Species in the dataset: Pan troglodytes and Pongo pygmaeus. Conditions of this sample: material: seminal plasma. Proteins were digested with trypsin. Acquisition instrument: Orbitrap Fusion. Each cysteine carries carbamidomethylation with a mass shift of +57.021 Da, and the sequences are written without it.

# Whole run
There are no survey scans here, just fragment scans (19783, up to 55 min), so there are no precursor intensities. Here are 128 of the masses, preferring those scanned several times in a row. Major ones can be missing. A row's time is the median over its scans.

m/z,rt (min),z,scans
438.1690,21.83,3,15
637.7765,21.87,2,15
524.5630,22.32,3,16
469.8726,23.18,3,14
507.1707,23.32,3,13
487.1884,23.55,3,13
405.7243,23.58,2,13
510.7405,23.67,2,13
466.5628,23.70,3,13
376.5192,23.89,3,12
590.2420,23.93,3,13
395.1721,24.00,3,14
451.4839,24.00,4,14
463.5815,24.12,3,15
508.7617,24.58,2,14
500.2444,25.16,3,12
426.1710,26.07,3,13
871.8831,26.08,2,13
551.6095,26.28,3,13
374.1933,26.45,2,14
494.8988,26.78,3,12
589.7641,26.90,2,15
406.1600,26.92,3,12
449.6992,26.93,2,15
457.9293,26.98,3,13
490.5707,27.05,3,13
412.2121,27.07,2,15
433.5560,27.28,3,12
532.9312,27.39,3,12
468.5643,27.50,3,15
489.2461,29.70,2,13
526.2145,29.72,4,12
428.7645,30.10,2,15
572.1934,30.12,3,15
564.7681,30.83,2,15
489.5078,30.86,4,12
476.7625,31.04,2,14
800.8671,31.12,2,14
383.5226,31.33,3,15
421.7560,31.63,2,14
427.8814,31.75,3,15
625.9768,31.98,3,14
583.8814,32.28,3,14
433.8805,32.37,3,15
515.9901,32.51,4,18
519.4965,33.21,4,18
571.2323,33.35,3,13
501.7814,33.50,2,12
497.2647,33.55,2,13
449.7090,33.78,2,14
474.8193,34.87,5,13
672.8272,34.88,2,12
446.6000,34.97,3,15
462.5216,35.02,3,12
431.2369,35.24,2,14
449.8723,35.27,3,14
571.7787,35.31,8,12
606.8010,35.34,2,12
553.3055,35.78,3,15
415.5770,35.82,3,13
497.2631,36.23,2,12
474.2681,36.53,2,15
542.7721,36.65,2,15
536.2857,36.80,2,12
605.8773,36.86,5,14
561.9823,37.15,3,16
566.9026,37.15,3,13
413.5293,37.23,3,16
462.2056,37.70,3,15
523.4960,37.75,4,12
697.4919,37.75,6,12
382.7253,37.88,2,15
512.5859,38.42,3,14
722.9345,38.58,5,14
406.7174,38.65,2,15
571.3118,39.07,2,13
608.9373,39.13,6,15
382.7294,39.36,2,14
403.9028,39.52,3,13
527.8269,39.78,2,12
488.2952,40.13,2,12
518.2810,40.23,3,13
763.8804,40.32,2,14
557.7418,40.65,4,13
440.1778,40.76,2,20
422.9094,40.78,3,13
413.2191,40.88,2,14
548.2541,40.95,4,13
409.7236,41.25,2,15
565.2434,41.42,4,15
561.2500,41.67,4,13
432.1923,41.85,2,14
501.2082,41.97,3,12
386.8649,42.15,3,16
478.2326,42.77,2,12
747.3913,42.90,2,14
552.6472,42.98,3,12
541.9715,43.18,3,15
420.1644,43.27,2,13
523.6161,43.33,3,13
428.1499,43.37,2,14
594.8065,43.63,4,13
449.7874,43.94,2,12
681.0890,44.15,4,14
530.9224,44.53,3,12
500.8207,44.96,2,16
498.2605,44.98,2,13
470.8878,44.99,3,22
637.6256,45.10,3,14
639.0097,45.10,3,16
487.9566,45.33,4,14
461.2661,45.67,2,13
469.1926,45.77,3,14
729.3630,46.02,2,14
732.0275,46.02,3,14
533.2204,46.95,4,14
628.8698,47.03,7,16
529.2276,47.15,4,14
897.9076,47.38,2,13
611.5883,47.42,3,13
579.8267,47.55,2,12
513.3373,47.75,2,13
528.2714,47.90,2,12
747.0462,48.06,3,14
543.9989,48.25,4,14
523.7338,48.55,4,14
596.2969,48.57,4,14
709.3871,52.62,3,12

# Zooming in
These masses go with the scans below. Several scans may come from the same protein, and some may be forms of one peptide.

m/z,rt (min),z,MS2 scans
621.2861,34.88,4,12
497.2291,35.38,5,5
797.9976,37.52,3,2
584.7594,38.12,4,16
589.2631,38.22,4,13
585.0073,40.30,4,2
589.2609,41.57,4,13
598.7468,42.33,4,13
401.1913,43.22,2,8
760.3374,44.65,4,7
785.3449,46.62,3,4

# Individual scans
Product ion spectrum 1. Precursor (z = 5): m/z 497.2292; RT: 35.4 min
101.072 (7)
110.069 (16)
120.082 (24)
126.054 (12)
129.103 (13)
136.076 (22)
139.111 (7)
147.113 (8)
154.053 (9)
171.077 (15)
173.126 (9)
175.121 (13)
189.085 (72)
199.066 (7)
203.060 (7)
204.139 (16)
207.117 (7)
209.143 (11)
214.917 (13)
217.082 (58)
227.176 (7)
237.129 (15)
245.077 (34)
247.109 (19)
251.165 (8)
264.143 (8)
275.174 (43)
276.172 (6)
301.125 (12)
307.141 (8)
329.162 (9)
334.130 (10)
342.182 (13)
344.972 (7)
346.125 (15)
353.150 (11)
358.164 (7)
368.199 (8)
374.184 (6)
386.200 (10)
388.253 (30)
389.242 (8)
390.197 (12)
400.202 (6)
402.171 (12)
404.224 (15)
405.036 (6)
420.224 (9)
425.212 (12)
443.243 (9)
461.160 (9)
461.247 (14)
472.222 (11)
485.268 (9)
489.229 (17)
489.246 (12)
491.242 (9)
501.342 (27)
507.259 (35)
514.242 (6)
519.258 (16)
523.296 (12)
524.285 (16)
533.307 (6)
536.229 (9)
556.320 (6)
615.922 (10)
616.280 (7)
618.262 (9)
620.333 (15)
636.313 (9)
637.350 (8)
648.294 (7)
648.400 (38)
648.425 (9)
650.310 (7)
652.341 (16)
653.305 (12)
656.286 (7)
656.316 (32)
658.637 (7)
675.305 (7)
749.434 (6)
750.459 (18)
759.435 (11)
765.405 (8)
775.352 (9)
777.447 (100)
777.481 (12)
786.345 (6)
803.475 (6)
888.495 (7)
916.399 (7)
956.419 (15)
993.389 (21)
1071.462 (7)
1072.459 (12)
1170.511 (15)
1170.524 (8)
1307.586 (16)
Assignment: KGSFSIQYTYHVDANDHDQTR
Estimated confidence: 99%
Could also be: none close
From: Semenogelin I isoform a preproprotein (SEMG1, A4K2P2)
Fragment assignments:
* 507.259 = b5
* 656.316 = y5
* 120.082 = imm F
* 136.076 = imm Y
* 519.258 = y4
* 1307.586 = y11
* 110.069 = imm H
* 620.333 = b6
* 404.224 = y3
* 956.419 = y8
* 1170.511 = y10
* 175.121 = y1
* 489.246 = b5-H2O
* 420.224 = b4
* 536.229 = y9²⁺
* 101.072 = imm Q
* 1071.462 = y9
* 648.294 = b11-NH3²⁺
* 400.202 = internal YHV
* 786.345 = y13²⁺
* 276.172 = y2

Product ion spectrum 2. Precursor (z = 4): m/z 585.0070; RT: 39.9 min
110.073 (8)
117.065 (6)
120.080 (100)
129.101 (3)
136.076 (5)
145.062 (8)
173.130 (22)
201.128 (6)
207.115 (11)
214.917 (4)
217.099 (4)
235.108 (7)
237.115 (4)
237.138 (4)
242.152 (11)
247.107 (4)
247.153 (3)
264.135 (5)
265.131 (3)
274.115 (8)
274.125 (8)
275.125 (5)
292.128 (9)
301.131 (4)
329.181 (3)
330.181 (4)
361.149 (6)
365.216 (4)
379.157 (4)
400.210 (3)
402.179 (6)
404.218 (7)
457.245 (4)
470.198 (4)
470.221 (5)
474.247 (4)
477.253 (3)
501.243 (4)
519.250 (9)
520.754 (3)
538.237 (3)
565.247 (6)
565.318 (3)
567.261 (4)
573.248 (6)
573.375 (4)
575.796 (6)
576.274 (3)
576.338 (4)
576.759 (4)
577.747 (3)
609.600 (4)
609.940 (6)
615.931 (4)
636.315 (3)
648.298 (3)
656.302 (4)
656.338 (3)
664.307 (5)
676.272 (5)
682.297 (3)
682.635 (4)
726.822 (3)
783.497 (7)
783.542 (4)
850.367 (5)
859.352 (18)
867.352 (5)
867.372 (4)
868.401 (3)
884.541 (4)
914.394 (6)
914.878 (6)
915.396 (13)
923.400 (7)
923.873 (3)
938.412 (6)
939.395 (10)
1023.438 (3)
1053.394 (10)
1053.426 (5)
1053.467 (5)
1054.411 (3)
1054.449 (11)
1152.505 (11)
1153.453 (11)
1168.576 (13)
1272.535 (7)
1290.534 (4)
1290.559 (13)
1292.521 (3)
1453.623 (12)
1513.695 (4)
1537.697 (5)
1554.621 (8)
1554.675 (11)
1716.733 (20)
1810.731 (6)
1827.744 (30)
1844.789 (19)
Against scan 1, the neutral mass is about 145.11 Da lighter. The peaks in common include that scan's y3, y4 and y5.
Assignment: GSFSIQYTYHVDAN(-17.03)DHDQTR
Estimated confidence: 70%
Could also be: none close
From: Semenogelin I isoform a preproprotein (SEMG1, A4K2P2), if the peptide is right
Fragment assignments:
* 120.080 = imm F
* 1827.744 = y15-H2O
* 859.352 = y14²⁺
* 1453.623 = y12
* 1554.675 = y13
* 242.152 = internal IQ
* 939.395 = y8
* 292.128 = b3
* 519.250 = y4
* 110.073 = imm H
* 145.062 = b2
* 274.115 = b3-H2O
* 404.218 = y3
* 235.108 = internal SF
* 923.400 = y15²⁺
* 1272.535 = y11-H2O
* 402.179 = internal TYH
* 914.394 = y15-H2O²⁺
* 361.149 = b4-H2O
* 573.248 = y14³⁺
* 117.065 = a2
* 914.878 = y15-NH3²⁺
* 136.076 = imm Y
* 264.135 = a3
* 850.367 = y14-H2O²⁺
* 379.157 = b4
* 615.931 = y15³⁺
* 682.635 = y17³⁺
* 656.302 = y5
* 301.131 = internal YH
* 470.198 = y8²⁺
* 1290.534 = y11
* 501.243 = y4-H2O
* 867.372 = b8-NH3
* 726.822 = b13-NH3²⁺
* 329.181 = internal SIQ
* 1054.411 = y9
* 1023.438 = y17²⁺

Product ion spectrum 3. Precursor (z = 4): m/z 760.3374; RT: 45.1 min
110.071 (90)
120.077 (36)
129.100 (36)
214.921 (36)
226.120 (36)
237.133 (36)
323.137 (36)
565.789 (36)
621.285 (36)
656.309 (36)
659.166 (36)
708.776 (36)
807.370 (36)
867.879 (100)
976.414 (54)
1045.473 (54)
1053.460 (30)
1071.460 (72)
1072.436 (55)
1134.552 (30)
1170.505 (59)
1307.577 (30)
Against scan 1, the neutral mass is about 556.21 Da heavier. Recurring here: scan 1's y5, y9, y10 and y11.
Assignment: (-17.03)-QQTESKGSFSIQYTYHVDANDHDQTR
Estimated confidence: 60%
Could also be: none close
From: Semenogelin I isoform a preproprotein (SEMG1, A4K2P2), if the peptide is right
Fragment assignments:
* 867.879 = y14²⁺
* 110.071 = imm H
* 1071.460 = y9
* 1170.505 = y10
* 1045.473 = b10-H2O
* 323.137 = b3-H2O
* 656.309 = y5
* 1307.577 = y11

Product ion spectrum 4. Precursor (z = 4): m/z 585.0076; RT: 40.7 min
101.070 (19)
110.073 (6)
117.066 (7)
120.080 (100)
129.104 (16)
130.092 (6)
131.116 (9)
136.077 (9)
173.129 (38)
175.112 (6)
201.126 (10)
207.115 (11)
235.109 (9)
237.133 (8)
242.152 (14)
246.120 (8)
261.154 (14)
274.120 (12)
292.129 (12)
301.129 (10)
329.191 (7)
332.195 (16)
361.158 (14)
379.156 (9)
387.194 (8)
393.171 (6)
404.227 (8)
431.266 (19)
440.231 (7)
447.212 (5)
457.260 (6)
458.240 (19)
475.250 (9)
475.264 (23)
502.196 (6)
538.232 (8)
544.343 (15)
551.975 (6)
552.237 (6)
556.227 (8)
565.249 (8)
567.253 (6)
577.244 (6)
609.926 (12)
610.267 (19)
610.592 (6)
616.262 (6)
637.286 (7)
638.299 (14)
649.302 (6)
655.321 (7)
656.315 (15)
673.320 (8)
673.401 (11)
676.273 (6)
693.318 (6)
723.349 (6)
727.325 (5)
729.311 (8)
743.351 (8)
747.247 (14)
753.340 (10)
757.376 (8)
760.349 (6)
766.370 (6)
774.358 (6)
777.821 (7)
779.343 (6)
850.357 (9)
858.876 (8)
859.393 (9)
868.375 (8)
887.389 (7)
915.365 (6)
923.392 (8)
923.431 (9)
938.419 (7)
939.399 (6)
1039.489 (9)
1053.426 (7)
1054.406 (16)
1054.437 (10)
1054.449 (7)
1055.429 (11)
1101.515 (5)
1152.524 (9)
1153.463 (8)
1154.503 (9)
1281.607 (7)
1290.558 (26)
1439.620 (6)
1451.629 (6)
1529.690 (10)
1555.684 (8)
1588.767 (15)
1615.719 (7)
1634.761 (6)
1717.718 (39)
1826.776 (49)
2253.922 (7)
Assignment: GSFSIQYTYHVDAN(-17.03)DHDQTR
Estimated confidence: 70%
Could also be: none close
From: Semenogelin I isoform a preproprotein (SEMG1, A4K2P2), if the peptide is right
Fragment assignments:
* 120.080 = imm F
* 1717.718 = y14
* 1290.558 = y11
* 101.070 = imm Q
* 1054.406 = y9
* 656.315 = y5
* 638.299 = y5-H2O
* 274.120 = b3-H2O
* 292.129 = b3
* 753.340 = y6-H2O
* 136.077 = imm Y
* 379.156 = b4
* 850.357 = y7-H2O
* 404.227 = y3
* 387.194 = y3-NH3
* 923.392 = y15²⁺
* 117.066 = a2
* 777.821 = y13²⁺
* 110.073 = imm H
* 939.399 = y8
* 577.244 = y10²⁺

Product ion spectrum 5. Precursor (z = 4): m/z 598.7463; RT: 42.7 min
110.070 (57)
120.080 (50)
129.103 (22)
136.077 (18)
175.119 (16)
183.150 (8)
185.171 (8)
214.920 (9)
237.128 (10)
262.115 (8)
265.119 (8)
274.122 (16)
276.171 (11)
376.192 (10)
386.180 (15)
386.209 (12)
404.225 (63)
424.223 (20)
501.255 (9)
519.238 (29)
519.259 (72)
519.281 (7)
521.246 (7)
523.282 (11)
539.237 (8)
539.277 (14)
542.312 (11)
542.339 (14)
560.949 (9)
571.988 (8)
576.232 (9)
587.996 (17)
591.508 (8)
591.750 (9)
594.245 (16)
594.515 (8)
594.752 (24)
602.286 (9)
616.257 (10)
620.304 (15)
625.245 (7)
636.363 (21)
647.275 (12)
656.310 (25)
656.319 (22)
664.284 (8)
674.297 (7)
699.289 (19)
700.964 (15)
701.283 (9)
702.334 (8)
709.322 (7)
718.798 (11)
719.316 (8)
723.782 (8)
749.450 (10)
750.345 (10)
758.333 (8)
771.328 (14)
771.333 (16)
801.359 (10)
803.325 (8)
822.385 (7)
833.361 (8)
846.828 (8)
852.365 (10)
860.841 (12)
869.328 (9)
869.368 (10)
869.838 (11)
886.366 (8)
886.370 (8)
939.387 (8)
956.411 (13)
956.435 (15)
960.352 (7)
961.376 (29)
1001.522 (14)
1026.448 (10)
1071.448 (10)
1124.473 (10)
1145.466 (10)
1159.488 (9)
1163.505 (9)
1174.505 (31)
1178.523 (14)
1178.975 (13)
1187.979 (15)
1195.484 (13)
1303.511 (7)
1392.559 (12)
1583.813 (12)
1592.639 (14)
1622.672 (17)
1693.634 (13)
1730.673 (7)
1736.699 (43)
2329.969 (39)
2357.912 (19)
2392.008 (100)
Relative to scan 1, the neutral mass is about 90.15 Da lighter. Shared peaks include that scan's y1, y2, y3, y4, y5 and y8.
Assignment: GSFSIQYTYHVDANDHDQTR + a calcium ion in place of two protons (+37.947 Da) (site open)
Estimated confidence: 90%
Could also be: none close
From: Semenogelin I isoform a preproprotein (SEMG1, A4K2P2)
Fragment assignments:
* 2392.008 = p
* 519.259 = y4
* 404.225 = y3
* 110.070 = imm H
* 120.080 = imm F
* 1736.699 = b15
* 656.310 = y5
* 136.077 = imm Y
* 274.122 = b3-H2O
* 594.245 = p-H2O⁴⁺
* 771.333 = y6
* 175.119 = y1
* 700.964 = y17³⁺
* 386.180 = y6²⁺
* 620.304 = b6
* 956.411 = y8
* 386.209 = y3-H2O
* 276.171 = y2
* 718.798 = b12²⁺
* 1124.473 = y18²⁺
* 602.286 = b6-H2O
* 1159.488 = y19-NH3²⁺
* 939.387 = y8-NH3
* 625.245 = b16³⁺

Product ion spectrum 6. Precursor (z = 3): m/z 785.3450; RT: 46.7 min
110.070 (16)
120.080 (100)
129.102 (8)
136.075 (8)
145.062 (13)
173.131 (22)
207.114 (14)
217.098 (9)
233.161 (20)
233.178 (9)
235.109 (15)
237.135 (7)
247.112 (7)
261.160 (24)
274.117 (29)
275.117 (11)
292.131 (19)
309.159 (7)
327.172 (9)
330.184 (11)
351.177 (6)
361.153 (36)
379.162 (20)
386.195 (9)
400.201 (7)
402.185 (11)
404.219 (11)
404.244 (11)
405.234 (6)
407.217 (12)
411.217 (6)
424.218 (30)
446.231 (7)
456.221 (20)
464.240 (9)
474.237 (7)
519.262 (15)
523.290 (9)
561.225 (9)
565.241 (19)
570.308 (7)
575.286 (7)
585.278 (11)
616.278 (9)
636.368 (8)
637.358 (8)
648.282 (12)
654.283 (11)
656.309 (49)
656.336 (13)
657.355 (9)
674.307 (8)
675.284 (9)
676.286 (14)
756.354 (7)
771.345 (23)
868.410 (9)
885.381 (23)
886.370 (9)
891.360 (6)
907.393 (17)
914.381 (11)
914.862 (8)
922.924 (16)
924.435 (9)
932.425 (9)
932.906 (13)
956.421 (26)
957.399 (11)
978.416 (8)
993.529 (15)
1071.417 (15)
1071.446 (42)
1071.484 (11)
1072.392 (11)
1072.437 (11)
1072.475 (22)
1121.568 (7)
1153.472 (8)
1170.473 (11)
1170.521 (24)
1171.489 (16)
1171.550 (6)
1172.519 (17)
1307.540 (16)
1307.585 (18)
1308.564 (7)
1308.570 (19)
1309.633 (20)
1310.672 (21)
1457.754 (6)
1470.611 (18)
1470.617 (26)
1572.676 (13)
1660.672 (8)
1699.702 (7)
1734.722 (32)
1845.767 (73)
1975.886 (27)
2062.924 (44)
Against scan 5, the neutral mass is about 37.94 Da lighter. The peaks in common include that scan's y3, y4, y5, y6 and y8.
Assignment: GSFSIQYTYHVDANDHDQTR
Estimated confidence: 99%
Could also be: none close
From: Semenogelin I isoform a preproprotein (SEMG1, A4K2P2)
Fragment assignments:
* 120.080 = imm F
* 1845.767 = y15-NH3
* 656.309 = y5
* 2062.924 = y17
* 1071.446 = y9
* 361.153 = b4-H2O
* 1734.722 = y14
* 274.117 = b3-H2O
* 1975.886 = y16
* 1470.617 = y12
* 956.421 = y8
* 1170.521 = y10
* 771.345 = y6
* 885.381 = y7
* 379.162 = b4
* 565.241 = internal YTYH
* 292.131 = b3
* 1307.585 = y11
* 110.070 = imm H
* 235.109 = internal SF
* 519.262 = y4
* 207.114 = internal SF-CO
* 145.062 = b2
* 654.283 = y11²⁺
* 404.219 = y3
* 217.098 = internal SF-H2O
* 136.075 = imm Y
* 1153.472 = y10-NH3
* 237.135 = internal HV
* 400.201 = internal YHV
* 474.237 = b5-H2O

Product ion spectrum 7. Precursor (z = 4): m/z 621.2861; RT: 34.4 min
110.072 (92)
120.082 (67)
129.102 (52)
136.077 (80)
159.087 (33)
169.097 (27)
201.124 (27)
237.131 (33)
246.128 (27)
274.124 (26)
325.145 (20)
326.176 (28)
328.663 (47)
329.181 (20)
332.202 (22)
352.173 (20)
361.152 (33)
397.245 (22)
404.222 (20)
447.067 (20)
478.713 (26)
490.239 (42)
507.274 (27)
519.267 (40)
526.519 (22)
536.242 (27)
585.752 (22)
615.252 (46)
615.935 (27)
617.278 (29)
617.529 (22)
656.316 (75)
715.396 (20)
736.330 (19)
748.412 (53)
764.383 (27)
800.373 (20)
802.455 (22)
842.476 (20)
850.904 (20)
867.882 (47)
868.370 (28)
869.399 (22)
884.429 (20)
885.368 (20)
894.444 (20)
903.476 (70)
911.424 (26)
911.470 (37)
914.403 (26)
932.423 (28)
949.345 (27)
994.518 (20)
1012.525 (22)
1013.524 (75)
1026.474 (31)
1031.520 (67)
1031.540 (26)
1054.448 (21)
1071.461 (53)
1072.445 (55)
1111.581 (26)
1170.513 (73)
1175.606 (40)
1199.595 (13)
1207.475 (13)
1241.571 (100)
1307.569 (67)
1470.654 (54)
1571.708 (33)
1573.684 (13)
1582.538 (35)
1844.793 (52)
The same neutral mass as scan 1, at another charge. Recurring here: scan 1's y3, y5, y9, y10 and y11.
Assignment: KGSFSIQYTYHVDANDHDQTR
Estimated confidence: 99%
Could also be: none close
From: Semenogelin I isoform a preproprotein (SEMG1, A4K2P2)
Fragment assignments:
* 110.072 = imm H
* 136.077 = imm Y
* 656.316 = y5
* 1170.513 = y10
* 120.082 = imm F
* 1307.569 = y11
* 1470.654 = y12
* 748.412 = b7
* 1071.461 = y9
* 1844.793 = y15-H2O
* 328.663 = y5²⁺
* 867.882 = y14²⁺
* 490.239 = b5-NH3
* 911.470 = b8
* 1571.708 = y13
* 868.370 = y7-NH3
* 169.097 = b2-NH3
* 201.124 = internal SI
* 478.713 = y8²⁺
* 585.752 = y10²⁺
* 1012.525 = b9
* 404.222 = y3
* 885.368 = y7
* 894.444 = b8-NH3
* 994.518 = b9-H2O
* 736.330 = b19³⁺

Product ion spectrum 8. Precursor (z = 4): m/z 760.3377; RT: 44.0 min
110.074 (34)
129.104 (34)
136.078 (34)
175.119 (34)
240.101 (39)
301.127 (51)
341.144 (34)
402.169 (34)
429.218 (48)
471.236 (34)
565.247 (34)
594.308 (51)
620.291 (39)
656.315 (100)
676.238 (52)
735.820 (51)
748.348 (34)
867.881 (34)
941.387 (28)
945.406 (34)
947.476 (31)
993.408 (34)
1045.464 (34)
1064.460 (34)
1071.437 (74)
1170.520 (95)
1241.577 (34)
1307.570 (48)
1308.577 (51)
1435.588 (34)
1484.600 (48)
Compared with scan 7, this peptide measures about 556.21 Da heavier. Recurring here: that scan's y5, y9, y10, y11 and y14²⁺.
Assignment: (-17.03)-QQTESKGSFSIQYTYHVDANDHDQTR
Estimated confidence: 90%
Could also be: none close
From: Semenogelin I isoform a preproprotein (SEMG1, A4K2P2)
Fragment assignments:
* 656.315 = y5
* 1170.520 = y10
* 1071.437 = y9
* 301.127 = internal YH
* 735.820 = y12²⁺
* 1308.577 = y11 iso1
* 1307.570 = y11
* 240.101 = b2
* 136.078 = imm Y
* 175.119 = y1
* 341.144 = b3
* 867.881 = y14²⁺
* 1045.464 = b10-H2O
* 1241.577 = y21²⁺

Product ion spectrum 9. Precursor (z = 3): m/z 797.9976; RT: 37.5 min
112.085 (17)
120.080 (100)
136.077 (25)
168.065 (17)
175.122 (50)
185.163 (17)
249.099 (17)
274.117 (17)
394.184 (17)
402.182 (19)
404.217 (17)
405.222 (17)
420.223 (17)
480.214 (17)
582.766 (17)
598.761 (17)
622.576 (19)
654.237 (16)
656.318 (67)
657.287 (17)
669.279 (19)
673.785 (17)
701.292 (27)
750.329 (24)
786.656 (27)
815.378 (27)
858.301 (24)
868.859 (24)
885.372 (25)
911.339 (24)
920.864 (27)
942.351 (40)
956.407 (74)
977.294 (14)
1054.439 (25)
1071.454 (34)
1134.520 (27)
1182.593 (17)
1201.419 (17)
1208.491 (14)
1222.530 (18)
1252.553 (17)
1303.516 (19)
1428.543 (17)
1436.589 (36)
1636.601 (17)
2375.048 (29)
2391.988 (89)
Assignment: none found

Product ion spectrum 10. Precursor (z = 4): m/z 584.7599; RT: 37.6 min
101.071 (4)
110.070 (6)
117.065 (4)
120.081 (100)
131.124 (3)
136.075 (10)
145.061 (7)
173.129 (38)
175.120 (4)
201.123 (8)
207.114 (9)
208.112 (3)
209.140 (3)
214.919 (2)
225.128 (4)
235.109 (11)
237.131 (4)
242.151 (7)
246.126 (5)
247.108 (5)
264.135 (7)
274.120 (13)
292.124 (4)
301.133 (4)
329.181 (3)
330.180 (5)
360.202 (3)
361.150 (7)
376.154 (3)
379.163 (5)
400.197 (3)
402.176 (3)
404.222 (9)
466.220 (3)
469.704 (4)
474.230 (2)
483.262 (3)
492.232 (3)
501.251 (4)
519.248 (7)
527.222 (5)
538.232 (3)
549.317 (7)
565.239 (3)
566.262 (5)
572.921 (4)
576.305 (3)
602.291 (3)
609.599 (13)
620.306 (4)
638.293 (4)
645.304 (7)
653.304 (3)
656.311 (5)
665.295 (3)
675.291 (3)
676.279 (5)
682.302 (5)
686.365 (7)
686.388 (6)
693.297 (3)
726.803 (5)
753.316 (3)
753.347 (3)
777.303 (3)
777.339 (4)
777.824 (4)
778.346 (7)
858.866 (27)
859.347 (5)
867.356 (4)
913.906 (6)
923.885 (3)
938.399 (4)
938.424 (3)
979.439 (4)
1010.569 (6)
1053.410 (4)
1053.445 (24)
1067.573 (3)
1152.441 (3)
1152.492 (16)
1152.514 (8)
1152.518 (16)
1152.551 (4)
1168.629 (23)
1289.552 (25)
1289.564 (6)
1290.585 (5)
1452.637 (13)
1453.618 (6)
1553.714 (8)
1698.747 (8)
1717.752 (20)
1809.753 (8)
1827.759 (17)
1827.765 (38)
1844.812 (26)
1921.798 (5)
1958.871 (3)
Assignment: unknown

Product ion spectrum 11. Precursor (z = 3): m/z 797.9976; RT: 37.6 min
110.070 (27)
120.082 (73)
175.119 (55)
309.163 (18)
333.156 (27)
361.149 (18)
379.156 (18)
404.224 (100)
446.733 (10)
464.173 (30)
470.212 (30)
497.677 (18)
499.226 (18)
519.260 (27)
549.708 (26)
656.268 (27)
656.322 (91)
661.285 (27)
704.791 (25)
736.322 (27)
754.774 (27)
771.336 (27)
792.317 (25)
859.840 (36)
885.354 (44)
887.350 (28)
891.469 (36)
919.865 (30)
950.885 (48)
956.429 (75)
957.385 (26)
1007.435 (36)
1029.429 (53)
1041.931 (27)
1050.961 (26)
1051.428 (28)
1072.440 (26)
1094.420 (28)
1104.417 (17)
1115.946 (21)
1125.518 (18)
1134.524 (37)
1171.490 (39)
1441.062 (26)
Assignment: GSFSIQYTYHVDANDHDQTR with a potassium ion in place of a proton (+37.956 Da) (unlocalised)
Estimated confidence: 40%
Could also be: none close
From: Semenogelin I isoform a preproprotein (SEMG1, A4K2P2), if the peptide is right
Fragment assignments:
* 404.224 = y3
* 656.322 = y5
* 956.429 = y8
* 120.082 = imm F
* 175.119 = y1
* 950.885 = y15²⁺
* 859.840 = b15-H2O²⁺
* 1007.435 = y16²⁺
* 771.336 = y6
* 110.070 = imm H
* 519.260 = y4
* 1041.931 = y17-H2O²⁺
* 1050.961 = y17²⁺
* 792.317 = p-NH3³⁺
* 1115.946 = y18-NH3²⁺
* 361.149 = b4-H2O
* 379.156 = b4

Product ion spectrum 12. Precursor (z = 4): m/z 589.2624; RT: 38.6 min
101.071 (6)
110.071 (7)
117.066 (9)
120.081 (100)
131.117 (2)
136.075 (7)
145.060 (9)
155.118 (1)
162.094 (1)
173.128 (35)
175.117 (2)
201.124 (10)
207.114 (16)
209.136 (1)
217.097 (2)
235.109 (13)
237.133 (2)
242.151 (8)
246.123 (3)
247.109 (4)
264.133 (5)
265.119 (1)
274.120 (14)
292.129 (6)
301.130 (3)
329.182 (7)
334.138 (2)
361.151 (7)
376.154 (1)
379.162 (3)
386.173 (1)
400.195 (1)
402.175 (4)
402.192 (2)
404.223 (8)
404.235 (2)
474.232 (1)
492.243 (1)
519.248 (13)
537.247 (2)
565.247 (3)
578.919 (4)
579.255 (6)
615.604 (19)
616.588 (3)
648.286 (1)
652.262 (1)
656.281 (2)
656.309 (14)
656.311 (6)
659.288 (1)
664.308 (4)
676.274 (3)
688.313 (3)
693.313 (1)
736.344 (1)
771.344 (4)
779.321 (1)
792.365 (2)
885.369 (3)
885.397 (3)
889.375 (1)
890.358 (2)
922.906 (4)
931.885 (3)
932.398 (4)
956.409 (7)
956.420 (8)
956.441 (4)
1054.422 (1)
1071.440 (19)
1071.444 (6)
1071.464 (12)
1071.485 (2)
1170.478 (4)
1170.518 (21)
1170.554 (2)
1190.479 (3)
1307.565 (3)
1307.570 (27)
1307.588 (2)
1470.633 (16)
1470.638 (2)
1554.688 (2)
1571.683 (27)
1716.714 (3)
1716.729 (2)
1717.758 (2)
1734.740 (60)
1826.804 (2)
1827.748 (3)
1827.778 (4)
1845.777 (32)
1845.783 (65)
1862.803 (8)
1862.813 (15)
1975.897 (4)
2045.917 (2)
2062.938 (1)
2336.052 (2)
The same neutral mass as scan 6, in a different charge state, but 8 min earlier. Recurring here: scan 6's y8, y9, y10, y11, y12, y14, y16 and y17.
Assignment: GSFSIQYTYHVDANDHDQTR
Estimated confidence: 99%
Could also be: none close
From: Semenogelin I isoform a preproprotein (SEMG1, A4K2P2)
Fragment assignments:
* 120.081 = imm F
* 1734.740 = y14
* 173.128 = internal SI-CO
* 1845.777 = y15-NH3
* 1307.570 = y11
* 1571.683 = y13
* 1170.518 = y10
* 207.114 = internal SF-CO
* 274.120 = b3-H2O
* 519.248 = y4
* 235.109 = internal SF
* 201.124 = internal SI
* 117.066 = a2
* 145.060 = b2
* 956.420 = y8
* 404.223 = y3
* 1862.803 = y15
* 242.151 = internal IQ
* 329.182 = internal SIQ
* 136.075 = imm Y
* 110.071 = imm H
* 361.151 = b4-H2O
* 292.129 = b3
* 579.255 = y14³⁺ iso1
* 101.071 = imm Q
* 1071.444 = y9
* 656.311 = y5
* 264.133 = a3
* 1975.897 = y16
* 578.919 = y14³⁺
* 402.175 = internal TYH
* 771.344 = y6
* 247.109 = internal YT-H2O
* 922.906 = y15-H2O²⁺
* 379.162 = b4
* 688.313 = y17³⁺
* 301.130 = internal YH
* 885.369 = y7
* 237.133 = internal HV
* 217.097 = internal SF-H2O
* 175.117 = y1
* 1470.638 = y12
* 792.365 = b14²⁺
* 2045.917 = y17-NH3
* 1716.729 = y14-H2O
* 400.195 = internal YHV
* 1054.422 = y9-NH3
* 2062.938 = y17
* 492.243 = b5
* 474.232 = b5-H2O
* 386.173 = y6²⁺
* 265.119 = internal YT

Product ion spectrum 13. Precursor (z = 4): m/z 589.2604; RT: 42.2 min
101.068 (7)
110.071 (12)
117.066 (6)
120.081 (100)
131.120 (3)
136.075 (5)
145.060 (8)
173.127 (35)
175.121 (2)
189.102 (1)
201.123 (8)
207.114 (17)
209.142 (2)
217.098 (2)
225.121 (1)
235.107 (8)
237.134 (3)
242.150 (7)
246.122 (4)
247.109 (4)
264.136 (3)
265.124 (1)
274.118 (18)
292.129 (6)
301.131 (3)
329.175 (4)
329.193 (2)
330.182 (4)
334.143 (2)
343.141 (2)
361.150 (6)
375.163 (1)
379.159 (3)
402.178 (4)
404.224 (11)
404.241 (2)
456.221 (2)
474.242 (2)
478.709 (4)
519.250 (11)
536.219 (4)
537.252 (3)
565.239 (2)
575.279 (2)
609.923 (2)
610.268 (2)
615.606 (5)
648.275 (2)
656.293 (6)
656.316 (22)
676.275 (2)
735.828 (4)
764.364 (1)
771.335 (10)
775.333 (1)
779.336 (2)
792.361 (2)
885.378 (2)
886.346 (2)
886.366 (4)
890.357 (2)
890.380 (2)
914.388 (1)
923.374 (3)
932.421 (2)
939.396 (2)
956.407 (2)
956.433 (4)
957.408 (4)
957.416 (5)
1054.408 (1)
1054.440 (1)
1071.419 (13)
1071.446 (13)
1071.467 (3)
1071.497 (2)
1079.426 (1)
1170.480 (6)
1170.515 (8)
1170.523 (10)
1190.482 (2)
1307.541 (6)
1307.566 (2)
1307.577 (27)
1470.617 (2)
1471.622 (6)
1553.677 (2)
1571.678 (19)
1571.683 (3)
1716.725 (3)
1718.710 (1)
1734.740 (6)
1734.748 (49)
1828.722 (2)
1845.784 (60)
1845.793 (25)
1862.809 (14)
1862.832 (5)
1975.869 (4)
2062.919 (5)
The same neutral mass as scan 6, at another charge, but 4 min earlier. Shared peaks include that scan's y8, y9, y10, y11, y12, y14, y16 and y17.
Assignment: GSFSIQYTYHVDANDHDQTR
Estimated confidence: 99%
Could also be: none close
From: Semenogelin I isoform a preproprotein (SEMG1, A4K2P2)
Fragment assignments:
* 120.081 = imm F
* 1845.784 = y15-NH3
* 1734.748 = y14
* 173.127 = internal SI-CO
* 1307.577 = y11
* 656.316 = y5
* 274.118 = b3-H2O
* 207.114 = internal SF-CO
* 1862.809 = y15
* 1071.446 = y9
* 110.071 = imm H
* 404.224 = y3
* 519.250 = y4
* 771.335 = y6
* 235.107 = internal SF
* 201.123 = internal SI
* 1170.515 = y10
* 145.060 = b2
* 242.150 = internal IQ
* 361.150 = b4-H2O
* 117.066 = a2
* 292.129 = b3
* 2062.919 = y17
* 136.075 = imm Y
* 735.828 = y12²⁺
* 536.219 = y9²⁺
* 1975.869 = y16
* 478.709 = y8²⁺
* 402.178 = internal TYH
* 264.136 = a3
* 301.131 = internal YH
* 379.159 = b4
* 1716.725 = y14-H2O
* 1571.683 = y13
* 237.134 = internal HV
* 474.242 = b5-H2O
* 939.396 = y8-NH3
* 175.121 = y1
* 792.361 = b14²⁺
* 956.407 = y8
* 217.098 = internal SF-H2O
* 1553.677 = y13-H2O
* 1470.617 = y12
* 885.378 = y7
* 565.239 = internal YTYH
* 1054.408 = y9-NH3

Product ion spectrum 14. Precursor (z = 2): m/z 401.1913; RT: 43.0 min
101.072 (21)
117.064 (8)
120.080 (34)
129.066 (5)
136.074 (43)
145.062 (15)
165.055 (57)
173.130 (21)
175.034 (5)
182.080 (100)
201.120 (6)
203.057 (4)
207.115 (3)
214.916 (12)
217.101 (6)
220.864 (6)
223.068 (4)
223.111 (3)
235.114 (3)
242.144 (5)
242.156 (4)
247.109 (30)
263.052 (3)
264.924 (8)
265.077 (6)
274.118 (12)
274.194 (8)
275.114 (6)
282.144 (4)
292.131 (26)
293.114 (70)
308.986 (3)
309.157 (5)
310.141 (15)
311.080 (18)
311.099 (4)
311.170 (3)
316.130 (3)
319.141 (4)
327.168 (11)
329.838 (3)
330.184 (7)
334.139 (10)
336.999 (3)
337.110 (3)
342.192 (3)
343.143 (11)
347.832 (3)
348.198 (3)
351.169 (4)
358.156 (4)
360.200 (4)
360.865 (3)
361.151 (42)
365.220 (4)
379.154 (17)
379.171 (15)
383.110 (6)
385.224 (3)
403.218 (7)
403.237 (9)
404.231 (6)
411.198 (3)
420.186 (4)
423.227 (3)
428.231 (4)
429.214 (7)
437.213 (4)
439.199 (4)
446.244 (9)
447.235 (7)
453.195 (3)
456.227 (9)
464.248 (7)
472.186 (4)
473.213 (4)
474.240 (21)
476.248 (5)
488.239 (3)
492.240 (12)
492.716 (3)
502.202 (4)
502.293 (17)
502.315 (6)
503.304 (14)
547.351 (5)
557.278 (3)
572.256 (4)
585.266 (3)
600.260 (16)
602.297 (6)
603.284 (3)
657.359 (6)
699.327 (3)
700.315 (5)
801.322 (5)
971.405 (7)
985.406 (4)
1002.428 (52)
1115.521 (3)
Relative to scan 13, this peptide measures about 1552.64 Da lighter. Shared peaks include that scan's b2, b3 and b4. Moved by the same mass: that scan's y16 to 423.227 (y3 here).
Assignment: GSFSIQY
Estimated confidence: 95%
Could also be: none close
From: Semenogelin I isoform a preproprotein (SEMG1, A4K2P2)
Fragment assignments:
* 182.080 = y1
* 293.114 = y2-NH3
* 136.074 = imm Y
* 361.151 = b4-H2O
* 120.080 = imm F
* 292.131 = b3
* 101.072 = imm Q
* 474.240 = b5-H2O
* 379.154 = b4
* 145.062 = b2
* 310.141 = y2
* 492.240 = b5
* 274.118 = b3-H2O
* 117.064 = a2
* 602.297 = b6-H2O
* 351.169 = a4
* 603.284 = b6-NH3
* 423.227 = y3

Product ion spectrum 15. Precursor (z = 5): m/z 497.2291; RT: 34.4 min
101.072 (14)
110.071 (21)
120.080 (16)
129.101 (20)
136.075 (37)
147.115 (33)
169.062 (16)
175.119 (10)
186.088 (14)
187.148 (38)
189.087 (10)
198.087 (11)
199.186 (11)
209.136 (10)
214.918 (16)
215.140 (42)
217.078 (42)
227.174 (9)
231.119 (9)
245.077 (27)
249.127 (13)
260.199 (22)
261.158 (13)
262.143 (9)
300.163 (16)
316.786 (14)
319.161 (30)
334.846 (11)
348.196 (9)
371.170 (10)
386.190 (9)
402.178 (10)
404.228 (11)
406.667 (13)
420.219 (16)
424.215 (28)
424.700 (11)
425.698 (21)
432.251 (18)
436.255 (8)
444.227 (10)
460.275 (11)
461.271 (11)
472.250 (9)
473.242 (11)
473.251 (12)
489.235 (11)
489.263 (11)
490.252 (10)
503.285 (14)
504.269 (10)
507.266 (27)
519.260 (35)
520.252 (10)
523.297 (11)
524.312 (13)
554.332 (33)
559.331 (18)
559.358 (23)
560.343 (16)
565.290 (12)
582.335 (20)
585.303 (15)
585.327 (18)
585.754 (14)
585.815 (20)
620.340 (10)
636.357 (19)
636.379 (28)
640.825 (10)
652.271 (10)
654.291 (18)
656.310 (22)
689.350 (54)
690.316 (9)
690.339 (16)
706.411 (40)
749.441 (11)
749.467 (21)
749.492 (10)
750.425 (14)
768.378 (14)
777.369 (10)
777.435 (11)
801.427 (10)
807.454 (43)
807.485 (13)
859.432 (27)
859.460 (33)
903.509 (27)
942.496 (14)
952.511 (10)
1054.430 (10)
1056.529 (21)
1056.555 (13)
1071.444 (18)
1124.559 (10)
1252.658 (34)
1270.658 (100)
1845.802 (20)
The same precursor as scan 1. Shared peaks include scan 1's b4, b5, b6, y1, y3, y4, y5 and y9.
Assignment: KGSFSIQYTYHVDANDHDQTR
Estimated confidence: 95%
Could also be: none close
From: Semenogelin I isoform a preproprotein (SEMG1, A4K2P2)
Fragment assignments:
* 136.075 = imm Y
* 519.260 = y4
* 507.266 = b5
* 656.310 = y5
* 110.071 = imm H
* 1845.802 = y15-NH3
* 1071.444 = y9
* 654.291 = y11²⁺
* 120.080 = imm F
* 420.219 = b4
* 585.754 = y10²⁺
* 101.072 = imm Q
* 404.228 = y3
* 620.340 = b6
* 1054.430 = y9-NH3
* 175.119 = y1

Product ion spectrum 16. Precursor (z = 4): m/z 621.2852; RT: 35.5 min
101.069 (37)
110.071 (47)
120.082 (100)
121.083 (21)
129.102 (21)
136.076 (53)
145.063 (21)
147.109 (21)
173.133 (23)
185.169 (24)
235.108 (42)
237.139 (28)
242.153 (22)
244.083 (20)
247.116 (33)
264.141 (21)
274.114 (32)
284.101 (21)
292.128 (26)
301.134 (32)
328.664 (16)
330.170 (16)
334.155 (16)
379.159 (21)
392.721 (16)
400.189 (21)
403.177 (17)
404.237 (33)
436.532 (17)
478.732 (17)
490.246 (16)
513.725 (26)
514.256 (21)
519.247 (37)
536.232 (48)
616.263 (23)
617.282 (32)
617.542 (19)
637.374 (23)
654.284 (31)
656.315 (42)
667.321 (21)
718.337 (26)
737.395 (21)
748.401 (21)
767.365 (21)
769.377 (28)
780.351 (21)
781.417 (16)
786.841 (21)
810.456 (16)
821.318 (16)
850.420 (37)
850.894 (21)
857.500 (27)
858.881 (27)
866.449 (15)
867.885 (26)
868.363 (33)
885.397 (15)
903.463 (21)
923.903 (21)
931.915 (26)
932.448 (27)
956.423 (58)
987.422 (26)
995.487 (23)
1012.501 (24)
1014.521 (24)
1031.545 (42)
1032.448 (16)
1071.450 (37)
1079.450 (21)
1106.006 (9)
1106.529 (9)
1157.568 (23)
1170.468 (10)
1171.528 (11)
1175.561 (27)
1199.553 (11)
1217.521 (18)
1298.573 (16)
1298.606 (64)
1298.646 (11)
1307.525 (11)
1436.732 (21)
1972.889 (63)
The same neutral mass as scan 1, in a different charge state and at about the same time. The peaks in common include scan 1's y4, y5, y8, y9 and y9²⁺.
Assignment: KGSFSIQYTYHVDANDHDQTR
Estimated confidence: 90%
Could also be: none close
From: Semenogelin I isoform a preproprotein (SEMG1, A4K2P2)
Fragment assignments:
* 120.082 = imm F
* 956.423 = y8
* 136.076 = imm Y
* 536.232 = y9²⁺
* 110.071 = imm H
* 656.315 = y5
* 519.247 = y4
* 1071.450 = y9
* 868.363 = y7-NH3
* 654.284 = y11²⁺
* 858.881 = y14-H2O²⁺
* 1175.561 = b10
* 867.885 = y14²⁺
* 931.915 = y15²⁺
* 1012.501 = b9
* 995.487 = b9-NH3
* 1157.568 = b10-H2O
* 748.401 = b7
* 436.532 = y11³⁺
* 328.664 = y5²⁺
* 885.397 = y7

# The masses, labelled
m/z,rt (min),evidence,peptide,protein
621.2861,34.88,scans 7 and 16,KGSFSIQYTYHVDANDHDQTR,SEMG1
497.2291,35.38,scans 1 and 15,KGSFSIQYTYHVDANDHDQTR,SEMG1
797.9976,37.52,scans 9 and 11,GSFSIQYTYHVDANDHDQTR with a potassium ion in place of a proton (+37.956 Da) (unlocalised) (only a guess),"SEMG1, if the peptide is right"
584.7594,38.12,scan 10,unknown,-
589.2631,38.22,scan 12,GSFSIQYTYHVDANDHDQTR,SEMG1
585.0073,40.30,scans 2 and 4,GSFSIQYTYHVDAN(-17.03)DHDQTR (uncertain),"SEMG1, if the peptide is right"
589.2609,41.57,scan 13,GSFSIQYTYHVDANDHDQTR,SEMG1
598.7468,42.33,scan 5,"GSFSIQYTYHVDANDHDQTR and a calcium ion in place of two protons (+37.947 Da), position not fixed by the fragments",SEMG1
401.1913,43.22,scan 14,GSFSIQY,SEMG1
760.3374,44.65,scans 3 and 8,(-17.03)-QQTESKGSFSIQYTYHVDANDHDQTR,SEMG1
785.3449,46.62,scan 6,GSFSIQYTYHVDANDHDQTR,SEMG1

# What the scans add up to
- Scans 1, 5, 6, 7, 8, 12, 13, 14, 15 and 16: 4 peptides of Semenogelin I isoform a preproprotein (SEMG1, A4K2P2). These scans cover residues 55-80 of its 702 residues. Scans 2, 3, 4 and 11 may belong here too.